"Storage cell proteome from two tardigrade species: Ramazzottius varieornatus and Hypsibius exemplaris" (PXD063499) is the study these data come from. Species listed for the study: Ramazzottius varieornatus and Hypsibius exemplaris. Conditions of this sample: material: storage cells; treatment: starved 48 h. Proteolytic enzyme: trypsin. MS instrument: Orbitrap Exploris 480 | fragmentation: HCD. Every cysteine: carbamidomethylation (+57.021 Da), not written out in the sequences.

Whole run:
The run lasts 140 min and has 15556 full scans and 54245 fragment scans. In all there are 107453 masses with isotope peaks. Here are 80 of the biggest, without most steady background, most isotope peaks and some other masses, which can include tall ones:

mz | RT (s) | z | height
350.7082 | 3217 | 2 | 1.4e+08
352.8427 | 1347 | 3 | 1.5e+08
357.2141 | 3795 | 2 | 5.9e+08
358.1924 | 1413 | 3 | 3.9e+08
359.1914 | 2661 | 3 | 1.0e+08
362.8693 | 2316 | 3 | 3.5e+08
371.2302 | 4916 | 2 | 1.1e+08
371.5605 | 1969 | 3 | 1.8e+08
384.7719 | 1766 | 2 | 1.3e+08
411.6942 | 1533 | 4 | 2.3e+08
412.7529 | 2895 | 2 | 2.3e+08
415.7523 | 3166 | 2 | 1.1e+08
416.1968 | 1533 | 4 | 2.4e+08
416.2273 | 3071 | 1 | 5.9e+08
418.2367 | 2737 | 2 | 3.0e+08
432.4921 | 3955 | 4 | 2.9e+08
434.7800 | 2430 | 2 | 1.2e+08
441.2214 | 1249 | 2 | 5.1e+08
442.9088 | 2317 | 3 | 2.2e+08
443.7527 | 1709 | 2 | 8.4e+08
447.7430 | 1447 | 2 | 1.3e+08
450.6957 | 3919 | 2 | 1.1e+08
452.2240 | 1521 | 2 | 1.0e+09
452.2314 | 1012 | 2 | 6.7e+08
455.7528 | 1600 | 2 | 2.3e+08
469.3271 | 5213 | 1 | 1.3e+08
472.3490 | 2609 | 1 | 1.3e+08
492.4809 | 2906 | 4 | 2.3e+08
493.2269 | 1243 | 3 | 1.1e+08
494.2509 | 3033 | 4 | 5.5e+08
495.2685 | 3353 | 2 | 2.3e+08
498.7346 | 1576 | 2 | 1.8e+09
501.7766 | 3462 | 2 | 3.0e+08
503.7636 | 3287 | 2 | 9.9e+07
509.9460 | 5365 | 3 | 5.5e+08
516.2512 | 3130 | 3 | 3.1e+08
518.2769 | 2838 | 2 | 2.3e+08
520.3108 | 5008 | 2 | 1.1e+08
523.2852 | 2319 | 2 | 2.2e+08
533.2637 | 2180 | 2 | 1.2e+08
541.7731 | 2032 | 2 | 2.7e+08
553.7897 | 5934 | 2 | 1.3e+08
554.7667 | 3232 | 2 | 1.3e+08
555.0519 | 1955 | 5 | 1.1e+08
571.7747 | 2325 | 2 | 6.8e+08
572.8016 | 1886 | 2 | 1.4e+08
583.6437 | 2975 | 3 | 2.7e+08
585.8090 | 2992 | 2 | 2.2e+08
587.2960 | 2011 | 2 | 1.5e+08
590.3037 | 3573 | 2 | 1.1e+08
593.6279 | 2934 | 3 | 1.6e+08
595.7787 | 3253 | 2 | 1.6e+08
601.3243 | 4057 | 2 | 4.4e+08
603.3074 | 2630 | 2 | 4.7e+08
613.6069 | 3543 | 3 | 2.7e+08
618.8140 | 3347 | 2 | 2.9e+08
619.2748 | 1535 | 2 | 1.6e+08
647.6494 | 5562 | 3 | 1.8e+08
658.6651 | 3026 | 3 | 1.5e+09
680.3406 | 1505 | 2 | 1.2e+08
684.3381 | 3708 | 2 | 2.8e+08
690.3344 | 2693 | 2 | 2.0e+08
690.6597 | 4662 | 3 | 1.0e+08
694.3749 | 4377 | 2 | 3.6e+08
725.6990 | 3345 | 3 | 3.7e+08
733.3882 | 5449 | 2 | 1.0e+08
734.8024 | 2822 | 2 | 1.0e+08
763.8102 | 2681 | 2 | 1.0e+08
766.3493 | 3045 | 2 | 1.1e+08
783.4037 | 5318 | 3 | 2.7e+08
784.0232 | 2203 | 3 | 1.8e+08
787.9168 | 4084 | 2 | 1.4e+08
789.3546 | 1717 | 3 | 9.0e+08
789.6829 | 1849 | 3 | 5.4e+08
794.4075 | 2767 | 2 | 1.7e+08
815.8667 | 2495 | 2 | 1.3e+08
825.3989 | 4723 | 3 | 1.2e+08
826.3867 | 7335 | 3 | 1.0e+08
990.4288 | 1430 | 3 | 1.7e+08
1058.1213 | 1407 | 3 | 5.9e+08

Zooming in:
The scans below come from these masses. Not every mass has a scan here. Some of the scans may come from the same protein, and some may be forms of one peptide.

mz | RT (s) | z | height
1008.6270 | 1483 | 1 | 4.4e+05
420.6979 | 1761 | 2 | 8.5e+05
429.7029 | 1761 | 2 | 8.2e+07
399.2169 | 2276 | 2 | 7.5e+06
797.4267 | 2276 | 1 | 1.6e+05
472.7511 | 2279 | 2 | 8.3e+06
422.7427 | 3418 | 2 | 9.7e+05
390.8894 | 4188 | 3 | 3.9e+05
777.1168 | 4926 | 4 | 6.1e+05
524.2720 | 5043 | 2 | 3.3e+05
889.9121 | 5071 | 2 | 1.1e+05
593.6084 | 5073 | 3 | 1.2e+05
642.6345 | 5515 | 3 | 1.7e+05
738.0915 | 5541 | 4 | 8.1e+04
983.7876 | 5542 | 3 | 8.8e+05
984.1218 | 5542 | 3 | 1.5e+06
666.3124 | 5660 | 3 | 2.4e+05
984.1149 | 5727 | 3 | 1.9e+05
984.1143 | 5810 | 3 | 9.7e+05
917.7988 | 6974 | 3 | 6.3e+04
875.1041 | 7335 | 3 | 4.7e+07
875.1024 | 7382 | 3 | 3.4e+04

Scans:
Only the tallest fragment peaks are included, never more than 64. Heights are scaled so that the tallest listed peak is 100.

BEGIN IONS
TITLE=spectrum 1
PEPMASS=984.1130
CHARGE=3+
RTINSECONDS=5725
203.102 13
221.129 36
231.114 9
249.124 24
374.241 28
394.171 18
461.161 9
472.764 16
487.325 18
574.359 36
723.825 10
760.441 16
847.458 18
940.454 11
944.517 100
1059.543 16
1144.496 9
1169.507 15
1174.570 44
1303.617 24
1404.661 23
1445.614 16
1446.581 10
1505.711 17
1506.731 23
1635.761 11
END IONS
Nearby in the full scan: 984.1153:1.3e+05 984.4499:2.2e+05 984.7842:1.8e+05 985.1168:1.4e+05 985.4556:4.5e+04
Match: FTYEN(deam)GKVDNFETTEDDPSWSINIK - 75% / FTYENGKVDN(deam)FETTEDDPSWSINIK - 10%
Identified fragments (top candidate):
mz,ion
374.241,y3
487.325,y4
574.359,y5
760.441,y6
847.458,y7
944.517,y8
472.764,y8(2+)
1059.543,y9
1174.570,y10
1303.617,y11
1404.661,y12
1505.711,y13
249.124,b2
940.454,b8
1169.507,b10
1445.614,b12
231.114,b2-H2O
394.171,b3-H2O
221.129,a2
203.102,TT internal

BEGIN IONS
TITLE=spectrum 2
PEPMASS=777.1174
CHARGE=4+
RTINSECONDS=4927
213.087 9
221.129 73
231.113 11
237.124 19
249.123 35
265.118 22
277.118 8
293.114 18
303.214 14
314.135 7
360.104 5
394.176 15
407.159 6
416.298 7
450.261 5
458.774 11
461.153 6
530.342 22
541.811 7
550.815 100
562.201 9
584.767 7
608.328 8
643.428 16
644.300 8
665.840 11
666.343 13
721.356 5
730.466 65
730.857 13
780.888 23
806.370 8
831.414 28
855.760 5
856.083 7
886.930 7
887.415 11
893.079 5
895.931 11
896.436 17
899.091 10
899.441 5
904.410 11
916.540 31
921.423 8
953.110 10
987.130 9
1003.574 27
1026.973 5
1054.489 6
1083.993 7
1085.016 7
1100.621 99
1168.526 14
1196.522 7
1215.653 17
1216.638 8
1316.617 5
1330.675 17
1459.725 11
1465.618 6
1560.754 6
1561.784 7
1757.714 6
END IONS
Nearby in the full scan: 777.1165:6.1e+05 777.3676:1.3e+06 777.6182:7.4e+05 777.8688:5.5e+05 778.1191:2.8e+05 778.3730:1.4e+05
Match: FTYENGKVDNFETTEDDPSWSINIKR - 99%
Identified fragments:
mz,ion
303.214,y2
416.298,y3
530.342,y4
643.428,y5
730.466,y6
916.540,y7
458.774,y7(2+)
1003.574,y8
1100.621,y9
550.815,y9(2+)
1215.653,y10
608.328,y10(2+)
1330.675,y11
665.840,y11(2+)
1459.725,y12
1560.754,y13
780.888,y13(2+)
831.414,y14(2+)
895.931,y15(2+)
1083.993,y18(2+)
855.760,y22(3+)
953.110,y24(3+)
249.123,b2
1054.489,b9
1168.526,b10
584.767,b10(2+)
450.261,y7-NH3(2+)
541.811,y9-H2O(2+)
721.356,y12-H2O(2+)
886.930,y15-H2O(2+)
887.415,y15-NH3(2+)
231.113,b2-H2O
394.176,b3-H2O
221.129,a2
213.087,DP internal
237.124,TY-CO internal
265.118,TY internal
277.118,FE internal
293.114,YE internal
360.104,EDD internal
407.159,YEN internal
461.153,TEDD internal
666.343,y11(2+)+i
896.436,y15(2+)+i

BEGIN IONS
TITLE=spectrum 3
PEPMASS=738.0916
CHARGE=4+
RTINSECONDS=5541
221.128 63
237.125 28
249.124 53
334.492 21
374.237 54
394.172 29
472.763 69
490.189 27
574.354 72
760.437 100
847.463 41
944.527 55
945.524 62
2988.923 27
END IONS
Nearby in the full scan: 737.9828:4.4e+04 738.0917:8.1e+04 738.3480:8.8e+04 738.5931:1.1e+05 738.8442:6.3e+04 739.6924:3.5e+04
Against scan 2, the neutral mass is about 156.10 Da lighter. Recurring here: that scan's b2. Shifted by that mass: scan 2's y4 to 374.237 (y3 here), y6 to 574.354 (y5 here), y7 to 760.437 (y6 here), y8 to 847.463 (y7 here), y9 to 944.527 (y8 here).
Match: FTYENGKVDNFETTEDDPSWSINIK - 90%
Identified fragments:
mz,ion
374.237,y3
574.354,y5
760.437,y6
847.463,y7
944.527,y8
472.763,y8(2+)
249.124,b2
394.172,b3-H2O
221.128,a2
945.524,y8+i

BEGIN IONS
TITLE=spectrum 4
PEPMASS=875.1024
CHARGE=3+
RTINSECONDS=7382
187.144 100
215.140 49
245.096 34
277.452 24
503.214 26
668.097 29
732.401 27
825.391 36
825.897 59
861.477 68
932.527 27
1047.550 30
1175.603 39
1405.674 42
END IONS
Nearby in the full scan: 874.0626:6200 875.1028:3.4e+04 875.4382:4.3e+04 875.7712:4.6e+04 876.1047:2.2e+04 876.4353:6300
Match: TIIDLAAFEPM(ox)TEQDAPFEEVLK - 90%
Identified fragments:
mz,ion
861.477,y7
932.527,y8
1047.550,y9
1175.603,y10
1405.674,y12
825.391,y14(2+)
215.140,b2
187.144,a2
245.096,PM(ox) internal
503.214,PFEE internal
825.897,y14(2+)+i

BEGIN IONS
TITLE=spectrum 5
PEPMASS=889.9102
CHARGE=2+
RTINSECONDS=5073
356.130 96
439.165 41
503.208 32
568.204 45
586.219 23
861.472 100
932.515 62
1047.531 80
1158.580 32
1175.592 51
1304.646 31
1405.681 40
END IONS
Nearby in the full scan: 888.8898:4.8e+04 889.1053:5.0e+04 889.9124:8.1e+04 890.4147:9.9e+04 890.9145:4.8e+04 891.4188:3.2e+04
Compared with scan 4, the neutral mass is about 844.48 Da lighter. Shared peaks include that scan's y7, y8, y9, y10 and y12.
Match: EPM(ox)TEQDAPFEEVLK - 85%
Identified fragments:
mz,ion
861.472,y7
932.515,y8
1047.531,y9
1175.592,y10
1304.646,y11
1405.681,y12
1158.580,y10-NH3
356.130,b3-H2O
586.219,b5-H2O

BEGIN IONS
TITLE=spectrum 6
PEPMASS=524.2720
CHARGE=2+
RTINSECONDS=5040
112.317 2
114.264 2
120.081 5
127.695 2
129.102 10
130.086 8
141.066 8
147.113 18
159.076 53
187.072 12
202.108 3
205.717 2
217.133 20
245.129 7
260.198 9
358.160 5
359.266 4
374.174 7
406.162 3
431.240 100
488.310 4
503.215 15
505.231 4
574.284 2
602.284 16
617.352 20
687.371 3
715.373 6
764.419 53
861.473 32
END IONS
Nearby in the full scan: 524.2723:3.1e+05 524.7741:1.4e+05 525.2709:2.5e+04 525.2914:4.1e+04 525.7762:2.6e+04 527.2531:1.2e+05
Match: DAPFEEVLK - 99%
Identified fragments:
mz,ion
147.113,y1
260.198,y2
359.266,y3
488.310,y4
617.352,y5
764.419,y6
861.473,y7
431.240,y7(2+)
187.072,b2
129.102,y1-H2O
130.086,y1-NH3
159.076,a2
217.133,PF-CO internal
245.129,PF internal
358.160,EEV internal
374.174,PFE internal
406.162,FEE internal
503.215,PFEE internal
505.231,FEEV internal
602.284,PFEEV internal
715.373,PFEEVL internal
120.081,imm(F)

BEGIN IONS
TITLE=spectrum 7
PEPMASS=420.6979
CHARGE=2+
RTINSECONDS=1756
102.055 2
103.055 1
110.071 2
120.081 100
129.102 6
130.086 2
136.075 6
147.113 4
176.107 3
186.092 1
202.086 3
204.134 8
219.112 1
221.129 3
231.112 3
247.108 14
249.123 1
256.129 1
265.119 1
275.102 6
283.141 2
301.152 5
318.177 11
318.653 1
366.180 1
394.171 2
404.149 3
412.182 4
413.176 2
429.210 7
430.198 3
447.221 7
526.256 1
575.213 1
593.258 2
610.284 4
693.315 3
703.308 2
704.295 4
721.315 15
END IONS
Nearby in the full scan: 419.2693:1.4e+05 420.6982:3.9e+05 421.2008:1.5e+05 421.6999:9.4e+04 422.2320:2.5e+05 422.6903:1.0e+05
Match: FT(-h2o)YENGK - 90%
Identified fragments:
mz,ion
147.113,y1
204.134,y2
318.177,y3
447.221,y4
610.284,y5
693.315,y6
231.112,b2
394.171,b3
129.102,y1-H2O
130.086,y1-NH3
301.152,y3-NH3
429.210,y4-H2O
430.198,y4-NH3
593.258,y5-NH3
366.180,a3
412.182,p-NH3(2+)
219.112,T(-h2o)Y-CO internal
247.108,T(-h2o)Y internal
102.055,imm(E)
120.081,imm(F)
136.075,imm(Y)

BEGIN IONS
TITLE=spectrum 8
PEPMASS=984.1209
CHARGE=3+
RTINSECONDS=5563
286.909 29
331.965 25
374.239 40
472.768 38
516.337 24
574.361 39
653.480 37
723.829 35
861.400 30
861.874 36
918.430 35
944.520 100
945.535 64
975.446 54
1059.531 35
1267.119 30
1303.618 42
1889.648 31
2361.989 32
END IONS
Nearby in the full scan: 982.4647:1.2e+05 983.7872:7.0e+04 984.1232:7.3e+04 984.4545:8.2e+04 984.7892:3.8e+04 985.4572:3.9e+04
Match: FTYENGKVDNFETTEDDPSWSINIK at M+1 - 60%
Identified fragments:
mz,ion
374.239,y3
574.361,y5
944.520,y8
472.768,y8(2+)
1059.531,y9
1303.618,y11

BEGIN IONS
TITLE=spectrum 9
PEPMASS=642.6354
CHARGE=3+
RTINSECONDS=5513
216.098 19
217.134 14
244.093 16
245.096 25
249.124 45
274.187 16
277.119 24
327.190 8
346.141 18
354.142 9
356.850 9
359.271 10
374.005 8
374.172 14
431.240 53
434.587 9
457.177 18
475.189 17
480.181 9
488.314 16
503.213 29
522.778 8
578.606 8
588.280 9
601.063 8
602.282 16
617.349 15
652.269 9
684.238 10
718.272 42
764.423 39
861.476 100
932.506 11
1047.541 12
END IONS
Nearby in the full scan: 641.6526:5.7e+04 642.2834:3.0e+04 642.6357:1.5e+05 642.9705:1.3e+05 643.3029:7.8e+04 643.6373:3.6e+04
Against scan 5, this peptide measures about 147.08 Da heavier. The peaks in common include that scan's y7, y8 and y9.
Match: FEPM(ox)TEQDAPFEEVLK - 98%
Identified fragments:
mz,ion
359.271,y3
488.314,y4
617.349,y5
764.423,y6
861.476,y7
431.240,y7(2+)
932.506,y8
1047.541,y9
277.119,b2
374.172,b3
249.124,a2
216.098,QD-CO internal
244.093,QD internal
245.096,PM(ox) internal
475.189,EPM(ox)T internal
503.213,PFEE internal
602.282,PFEEV internal
718.272,PM(ox)TEQD internal

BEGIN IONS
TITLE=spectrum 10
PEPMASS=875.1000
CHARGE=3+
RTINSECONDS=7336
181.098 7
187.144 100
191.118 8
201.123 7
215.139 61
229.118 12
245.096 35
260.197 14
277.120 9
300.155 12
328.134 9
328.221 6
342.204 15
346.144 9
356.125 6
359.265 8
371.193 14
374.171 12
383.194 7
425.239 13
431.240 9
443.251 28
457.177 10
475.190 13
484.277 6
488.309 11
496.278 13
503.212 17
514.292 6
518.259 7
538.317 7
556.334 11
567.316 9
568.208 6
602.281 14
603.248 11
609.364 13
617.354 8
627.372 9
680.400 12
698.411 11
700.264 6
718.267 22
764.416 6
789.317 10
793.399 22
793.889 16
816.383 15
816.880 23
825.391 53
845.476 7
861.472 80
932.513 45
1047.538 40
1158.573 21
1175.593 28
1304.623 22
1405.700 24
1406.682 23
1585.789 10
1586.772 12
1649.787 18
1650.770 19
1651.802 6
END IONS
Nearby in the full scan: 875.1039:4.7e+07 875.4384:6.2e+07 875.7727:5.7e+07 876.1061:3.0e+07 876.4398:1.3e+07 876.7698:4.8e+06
Same precursor as scan 4. Recurring here: that scan's b2, y7, y8, y9, y10, y12 and y14(2+).
Match: TIIDLAAFEPM(ox)TEQDAPFEEVLK - 99%
Identified fragments:
mz,ion
260.197,y2
359.265,y3
488.309,y4
617.354,y5
764.416,y6
861.472,y7
431.240,y7(2+)
932.513,y8
1047.538,y9
1175.593,y10
1304.623,y11
1405.700,y12
1649.787,y14
825.391,y14(2+)
215.139,b2
328.221,b3
443.251,b4
556.334,b5
627.372,b6
698.411,b7
845.476,b8
1158.573,y10-NH3
816.383,y14-H2O(2+)
816.880,y14-NH3(2+)
425.239,b4-H2O
538.317,b5-H2O
609.364,b6-H2O
680.400,b7-H2O
187.144,a2
201.123,ID-CO internal
229.118,ID internal
245.096,PM(ox) internal
277.120,FE internal
300.155,DLA internal
328.134,PM(ox)T-H2O internal
342.204,IID internal
346.144,PM(ox)T internal
371.193,DLAA internal
374.171,FEP internal
475.190,EPM(ox)T internal
503.212,PFEE internal
602.281,PFEEV internal
603.248,PM(ox)TEQ internal
718.267,PM(ox)TEQD internal

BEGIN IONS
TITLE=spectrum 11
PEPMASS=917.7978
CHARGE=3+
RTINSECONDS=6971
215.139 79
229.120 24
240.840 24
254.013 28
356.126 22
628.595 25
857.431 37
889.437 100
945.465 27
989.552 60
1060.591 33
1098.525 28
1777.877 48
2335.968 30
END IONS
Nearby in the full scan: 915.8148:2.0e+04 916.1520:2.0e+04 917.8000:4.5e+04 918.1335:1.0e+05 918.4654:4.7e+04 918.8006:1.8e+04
Compared with scan 4, this peptide measures about 128.09 Da heavier. The peaks in common include that scan's b2. Shifted by that mass, divided by the ion's charge: that scan's y7 to 989.552 (y8 here), y8 to 1060.591 (y9 here), y14(2+) to 889.437 (y15(2+) here).
Match: TIIDLAAFEPM(ox)TEQDAPFEEVLKK - 55%
Identified fragments:
mz,ion
989.552,y8
1060.591,y9
1777.877,y15
889.437,y15(2+)
1098.525,y19(2+)
215.139,b2
857.431,y15-CH4SO(2+)

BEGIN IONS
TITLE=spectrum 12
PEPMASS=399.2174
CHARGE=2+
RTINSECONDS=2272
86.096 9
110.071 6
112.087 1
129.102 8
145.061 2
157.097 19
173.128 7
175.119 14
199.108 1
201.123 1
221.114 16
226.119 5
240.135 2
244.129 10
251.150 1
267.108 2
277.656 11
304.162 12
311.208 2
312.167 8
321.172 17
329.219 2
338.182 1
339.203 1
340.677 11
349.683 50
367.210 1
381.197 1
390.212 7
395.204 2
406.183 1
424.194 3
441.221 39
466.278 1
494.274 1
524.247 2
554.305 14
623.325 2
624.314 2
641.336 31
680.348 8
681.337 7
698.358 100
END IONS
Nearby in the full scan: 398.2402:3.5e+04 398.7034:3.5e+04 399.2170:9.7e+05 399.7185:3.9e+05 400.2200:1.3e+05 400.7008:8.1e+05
Match: VGSLHER - 99%
Identified fragments:
mz,ion
175.119,y1
304.162,y2
441.221,y3
554.305,y4
277.656,y4(2+)
641.336,y5
321.172,y5(2+)
698.358,y6
349.683,y6(2+)
157.097,b2
244.129,b3
494.274,b5
424.194,y3-NH3
624.314,y5-NH3
680.348,y6-H2O
681.337,y6-NH3
340.677,y6-H2O(2+)
226.119,b3-H2O
339.203,b4-H2O
129.102,a2
466.278,a5
390.212,p-H2O(2+)
145.061,GS internal
173.128,SL-CO internal
201.123,SL internal
251.150,LH internal
267.108,HE internal
338.182,SLH internal
395.204,GSLH internal
86.096,imm(L/I)
110.071,imm(H)
112.087,imm(R-NH3)

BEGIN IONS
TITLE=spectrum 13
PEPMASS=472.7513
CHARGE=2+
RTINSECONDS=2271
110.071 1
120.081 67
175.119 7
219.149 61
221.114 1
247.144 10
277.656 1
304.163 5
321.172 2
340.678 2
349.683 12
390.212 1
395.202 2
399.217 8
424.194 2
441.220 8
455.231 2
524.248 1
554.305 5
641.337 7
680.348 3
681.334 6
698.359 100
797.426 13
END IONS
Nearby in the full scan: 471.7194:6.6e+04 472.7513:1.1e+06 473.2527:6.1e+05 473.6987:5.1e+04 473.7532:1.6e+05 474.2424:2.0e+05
Relative to scan 12, the neutral mass is about 147.07 Da heavier. Shared peaks include that scan's y1, y3, y4, y4(2+), y6 and y6(2+). Moved by the same mass: that scan's b2 to 304.163 (b3 here), b5 to 641.337 (b6 here).
Match: FVGSLHER - 99%
Identified fragments:
mz,ion
175.119,y1
441.220,y3
554.305,y4
277.656,y4(2+)
698.359,y6
349.683,y6(2+)
797.426,y7
399.217,y7(2+)
247.144,b2
304.163,b3
641.337,b6
321.172,b6(2+)
424.194,y3-NH3
680.348,y6-H2O
681.334,y6-NH3
340.678,y6-H2O(2+)
390.212,y7-H2O(2+)
219.149,a2
395.202,GSLH internal
110.071,imm(H)
120.081,imm(F)

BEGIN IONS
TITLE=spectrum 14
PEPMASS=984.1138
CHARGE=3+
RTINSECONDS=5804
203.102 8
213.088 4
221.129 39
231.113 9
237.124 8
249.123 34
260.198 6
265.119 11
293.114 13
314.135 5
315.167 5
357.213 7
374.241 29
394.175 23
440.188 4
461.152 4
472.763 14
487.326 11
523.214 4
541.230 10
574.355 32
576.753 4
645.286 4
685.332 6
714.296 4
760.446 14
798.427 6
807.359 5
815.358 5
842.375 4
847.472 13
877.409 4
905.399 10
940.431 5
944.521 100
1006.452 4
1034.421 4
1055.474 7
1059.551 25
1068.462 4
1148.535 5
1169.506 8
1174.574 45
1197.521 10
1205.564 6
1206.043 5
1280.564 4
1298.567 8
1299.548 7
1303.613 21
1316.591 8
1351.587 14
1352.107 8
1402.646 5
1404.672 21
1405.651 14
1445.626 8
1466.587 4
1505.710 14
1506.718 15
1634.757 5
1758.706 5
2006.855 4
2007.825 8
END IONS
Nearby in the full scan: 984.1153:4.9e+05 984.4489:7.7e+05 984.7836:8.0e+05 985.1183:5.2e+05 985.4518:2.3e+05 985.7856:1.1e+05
Against scan 3, the neutral mass is about 0.98 Da heavier. Recurring here: that scan's b2, y3, y5, y6, y7, y8 and y8(2+).
Match: FTYEN(deam)GKVDNFETTEDDPSWSINIK - 55%
Identified fragments:
mz,ion
260.198,y2
374.241,y3
487.326,y4
574.355,y5
760.446,y6
847.472,y7
944.521,y8
472.763,y8(2+)
1059.551,y9
1174.574,y10
1303.613,y11
1404.672,y12
1505.710,y13
1634.757,y14
1205.564,y21(2+)
1351.587,y23(2+)
249.123,b2
541.230,b4
940.431,b8
1055.474,b9
1169.506,b10
1316.591,b11
1445.626,b12
357.213,y3-NH3
231.113,b2-H2O
394.175,b3-H2O
523.214,b4-H2O
576.753,b10-NH3(2+)
1298.567,b11-H2O
1299.548,b11-NH3
815.358,b14-H2O(2+)
221.129,a2
203.102,TT internal
213.088,DP internal
237.124,TY-CO internal
265.119,TY internal
293.114,YE internal
315.167,SIN internal
461.152,TEDD internal
685.332,PSWSIN internal
1506.718,y13+i

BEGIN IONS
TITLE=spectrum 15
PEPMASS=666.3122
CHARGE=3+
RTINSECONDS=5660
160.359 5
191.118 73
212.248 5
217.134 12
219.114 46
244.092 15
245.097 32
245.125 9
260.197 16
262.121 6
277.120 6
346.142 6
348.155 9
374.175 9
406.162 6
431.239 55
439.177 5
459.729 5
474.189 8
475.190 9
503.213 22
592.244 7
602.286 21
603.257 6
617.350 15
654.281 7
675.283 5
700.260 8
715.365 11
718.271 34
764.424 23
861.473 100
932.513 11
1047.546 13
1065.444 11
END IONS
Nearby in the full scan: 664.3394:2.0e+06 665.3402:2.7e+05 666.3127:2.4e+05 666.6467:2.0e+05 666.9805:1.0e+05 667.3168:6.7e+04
Relative to scan 9, the neutral mass is about 71.03 Da heavier. Shared peaks include that scan's y5, y6, y7, y7(2+), y8 and y9. Shifted by that mass: scan 9's b2 to 348.155 (b3 here).
Match: AFEPM(ox)TEQDAPFEEVLK - 95%
Identified fragments:
mz,ion
260.197,y2
617.350,y5
764.424,y6
861.473,y7
431.239,y7(2+)
932.513,y8
1047.546,y9
219.114,b2
348.155,b3
592.244,b5
675.283,b6-H2O
191.118,a2
244.092,QD internal
245.097,PM(ox) internal
277.120,FE internal
346.142,PM(ox)T internal
406.162,FEE internal
475.190,EPM(ox)T internal
503.213,PFEE internal
602.286,PFEEV internal
715.365,PFEEVL internal
718.271,PM(ox)TEQD internal

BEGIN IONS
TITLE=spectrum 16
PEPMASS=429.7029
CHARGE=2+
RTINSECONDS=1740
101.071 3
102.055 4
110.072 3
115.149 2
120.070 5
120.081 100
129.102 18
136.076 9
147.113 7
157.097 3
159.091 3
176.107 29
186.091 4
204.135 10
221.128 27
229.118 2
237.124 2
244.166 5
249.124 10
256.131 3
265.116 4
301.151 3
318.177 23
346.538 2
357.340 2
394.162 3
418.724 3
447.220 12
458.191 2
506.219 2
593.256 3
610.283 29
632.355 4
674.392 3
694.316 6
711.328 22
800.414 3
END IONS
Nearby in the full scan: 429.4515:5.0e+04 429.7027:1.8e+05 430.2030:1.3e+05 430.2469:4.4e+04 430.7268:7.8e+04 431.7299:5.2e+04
Compared with scan 7, this peptide measures about 18.01 Da heavier. Recurring here: scan 7's y1, y2, y3, y4 and y5. Moved by the same mass: scan 7's b2 to 249.124, y6 to 711.328.
Match: FTYENGK - 99%
Identified fragments:
mz,ion
147.113,y1
204.135,y2
318.177,y3
447.220,y4
610.283,y5
711.328,y6
249.124,b2
129.102,y1-H2O
301.151,y3-NH3
593.256,y5-NH3
221.128,a2
237.124,TY-CO internal
265.116,TY internal
394.162,TYE internal
102.055,imm(E)
120.081,imm(F)
136.076,imm(Y)

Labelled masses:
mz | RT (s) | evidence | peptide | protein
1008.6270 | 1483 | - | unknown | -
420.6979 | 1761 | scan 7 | FT(-h2o)YENGK | Vitellogenin (A0A1D1UL42)
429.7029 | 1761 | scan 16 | FTYENGK | Vitellogenin (A0A1D1UL42)
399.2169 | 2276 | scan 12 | VGSLHER | Vitellogenin (A0A1D1UL42)
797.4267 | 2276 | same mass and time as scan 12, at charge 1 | VGSLHER | Vitellogenin (A0A1D1UL42)
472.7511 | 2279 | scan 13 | FVGSLHER | Vitellogenin (A0A1D1UL42)
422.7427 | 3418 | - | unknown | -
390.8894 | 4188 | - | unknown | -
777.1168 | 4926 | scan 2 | FTYENGKVDNFETTEDDPSWSINIKR | Vitellogenin (A0A1D1UL42)
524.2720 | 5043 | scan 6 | DAPFEEVLK | Vitellogenin (A0A1D1UL42)
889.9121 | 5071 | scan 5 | EPM(ox)TEQDAPFEEVLK | Vitellogenin (A0A1D1UL42)
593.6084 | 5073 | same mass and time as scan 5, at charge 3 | EPM(ox)TEQDAPFEEVLK | Vitellogenin (A0A1D1UL42)
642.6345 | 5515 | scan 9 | FEPM(ox)TEQDAPFEEVLK | Vitellogenin (A0A1D1UL42)
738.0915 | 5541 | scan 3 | FTYENGKVDNFETTEDDPSWSINIK | Vitellogenin (A0A1D1UL42)
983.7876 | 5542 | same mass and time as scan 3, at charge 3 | FTYENGKVDNFETTEDDPSWSINIK | Vitellogenin (A0A1D1UL42)
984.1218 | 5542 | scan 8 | FTYENGKVDNFETTEDDPSWSINIK at M+1 (uncertain) | Vitellogenin (A0A1D1UL42), if the peptide is right
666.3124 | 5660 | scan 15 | AFEPM(ox)TEQDAPFEEVLK | Vitellogenin (A0A1D1UL42)
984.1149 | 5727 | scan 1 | FTYEN(deam)GKVDNFETTEDDPSWSINIK (site uncertain) | Vitellogenin (A0A1D1UL42)
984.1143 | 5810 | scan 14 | FTYEN(deam)GKVDNFETTEDDPSWSINIK (uncertain) | Vitellogenin (A0A1D1UL42), if the peptide is right
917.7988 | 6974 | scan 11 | TIIDLAAFEPM(ox)TEQDAPFEEVLKK (uncertain) | Vitellogenin (A0A1D1UL42), if the peptide is right
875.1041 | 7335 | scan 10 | TIIDLAAFEPM(ox)TEQDAPFEEVLK | Vitellogenin (A0A1D1UL42)
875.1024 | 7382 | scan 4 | TIIDLAAFEPM(ox)TEQDAPFEEVLK | Vitellogenin (A0A1D1UL42)

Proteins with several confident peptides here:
- Scans 1, 2, 3, 4, 5, 6, 7, 9, 10, 12, 13, 15 and 16: 10 peptides of Vitellogenin (RvY_01073-1, A0A1D1UL42). These scans cover residues 102-109, 116-138 and 143-168 of its 1785 residues. Scans 8, 11 and 14 may belong here too.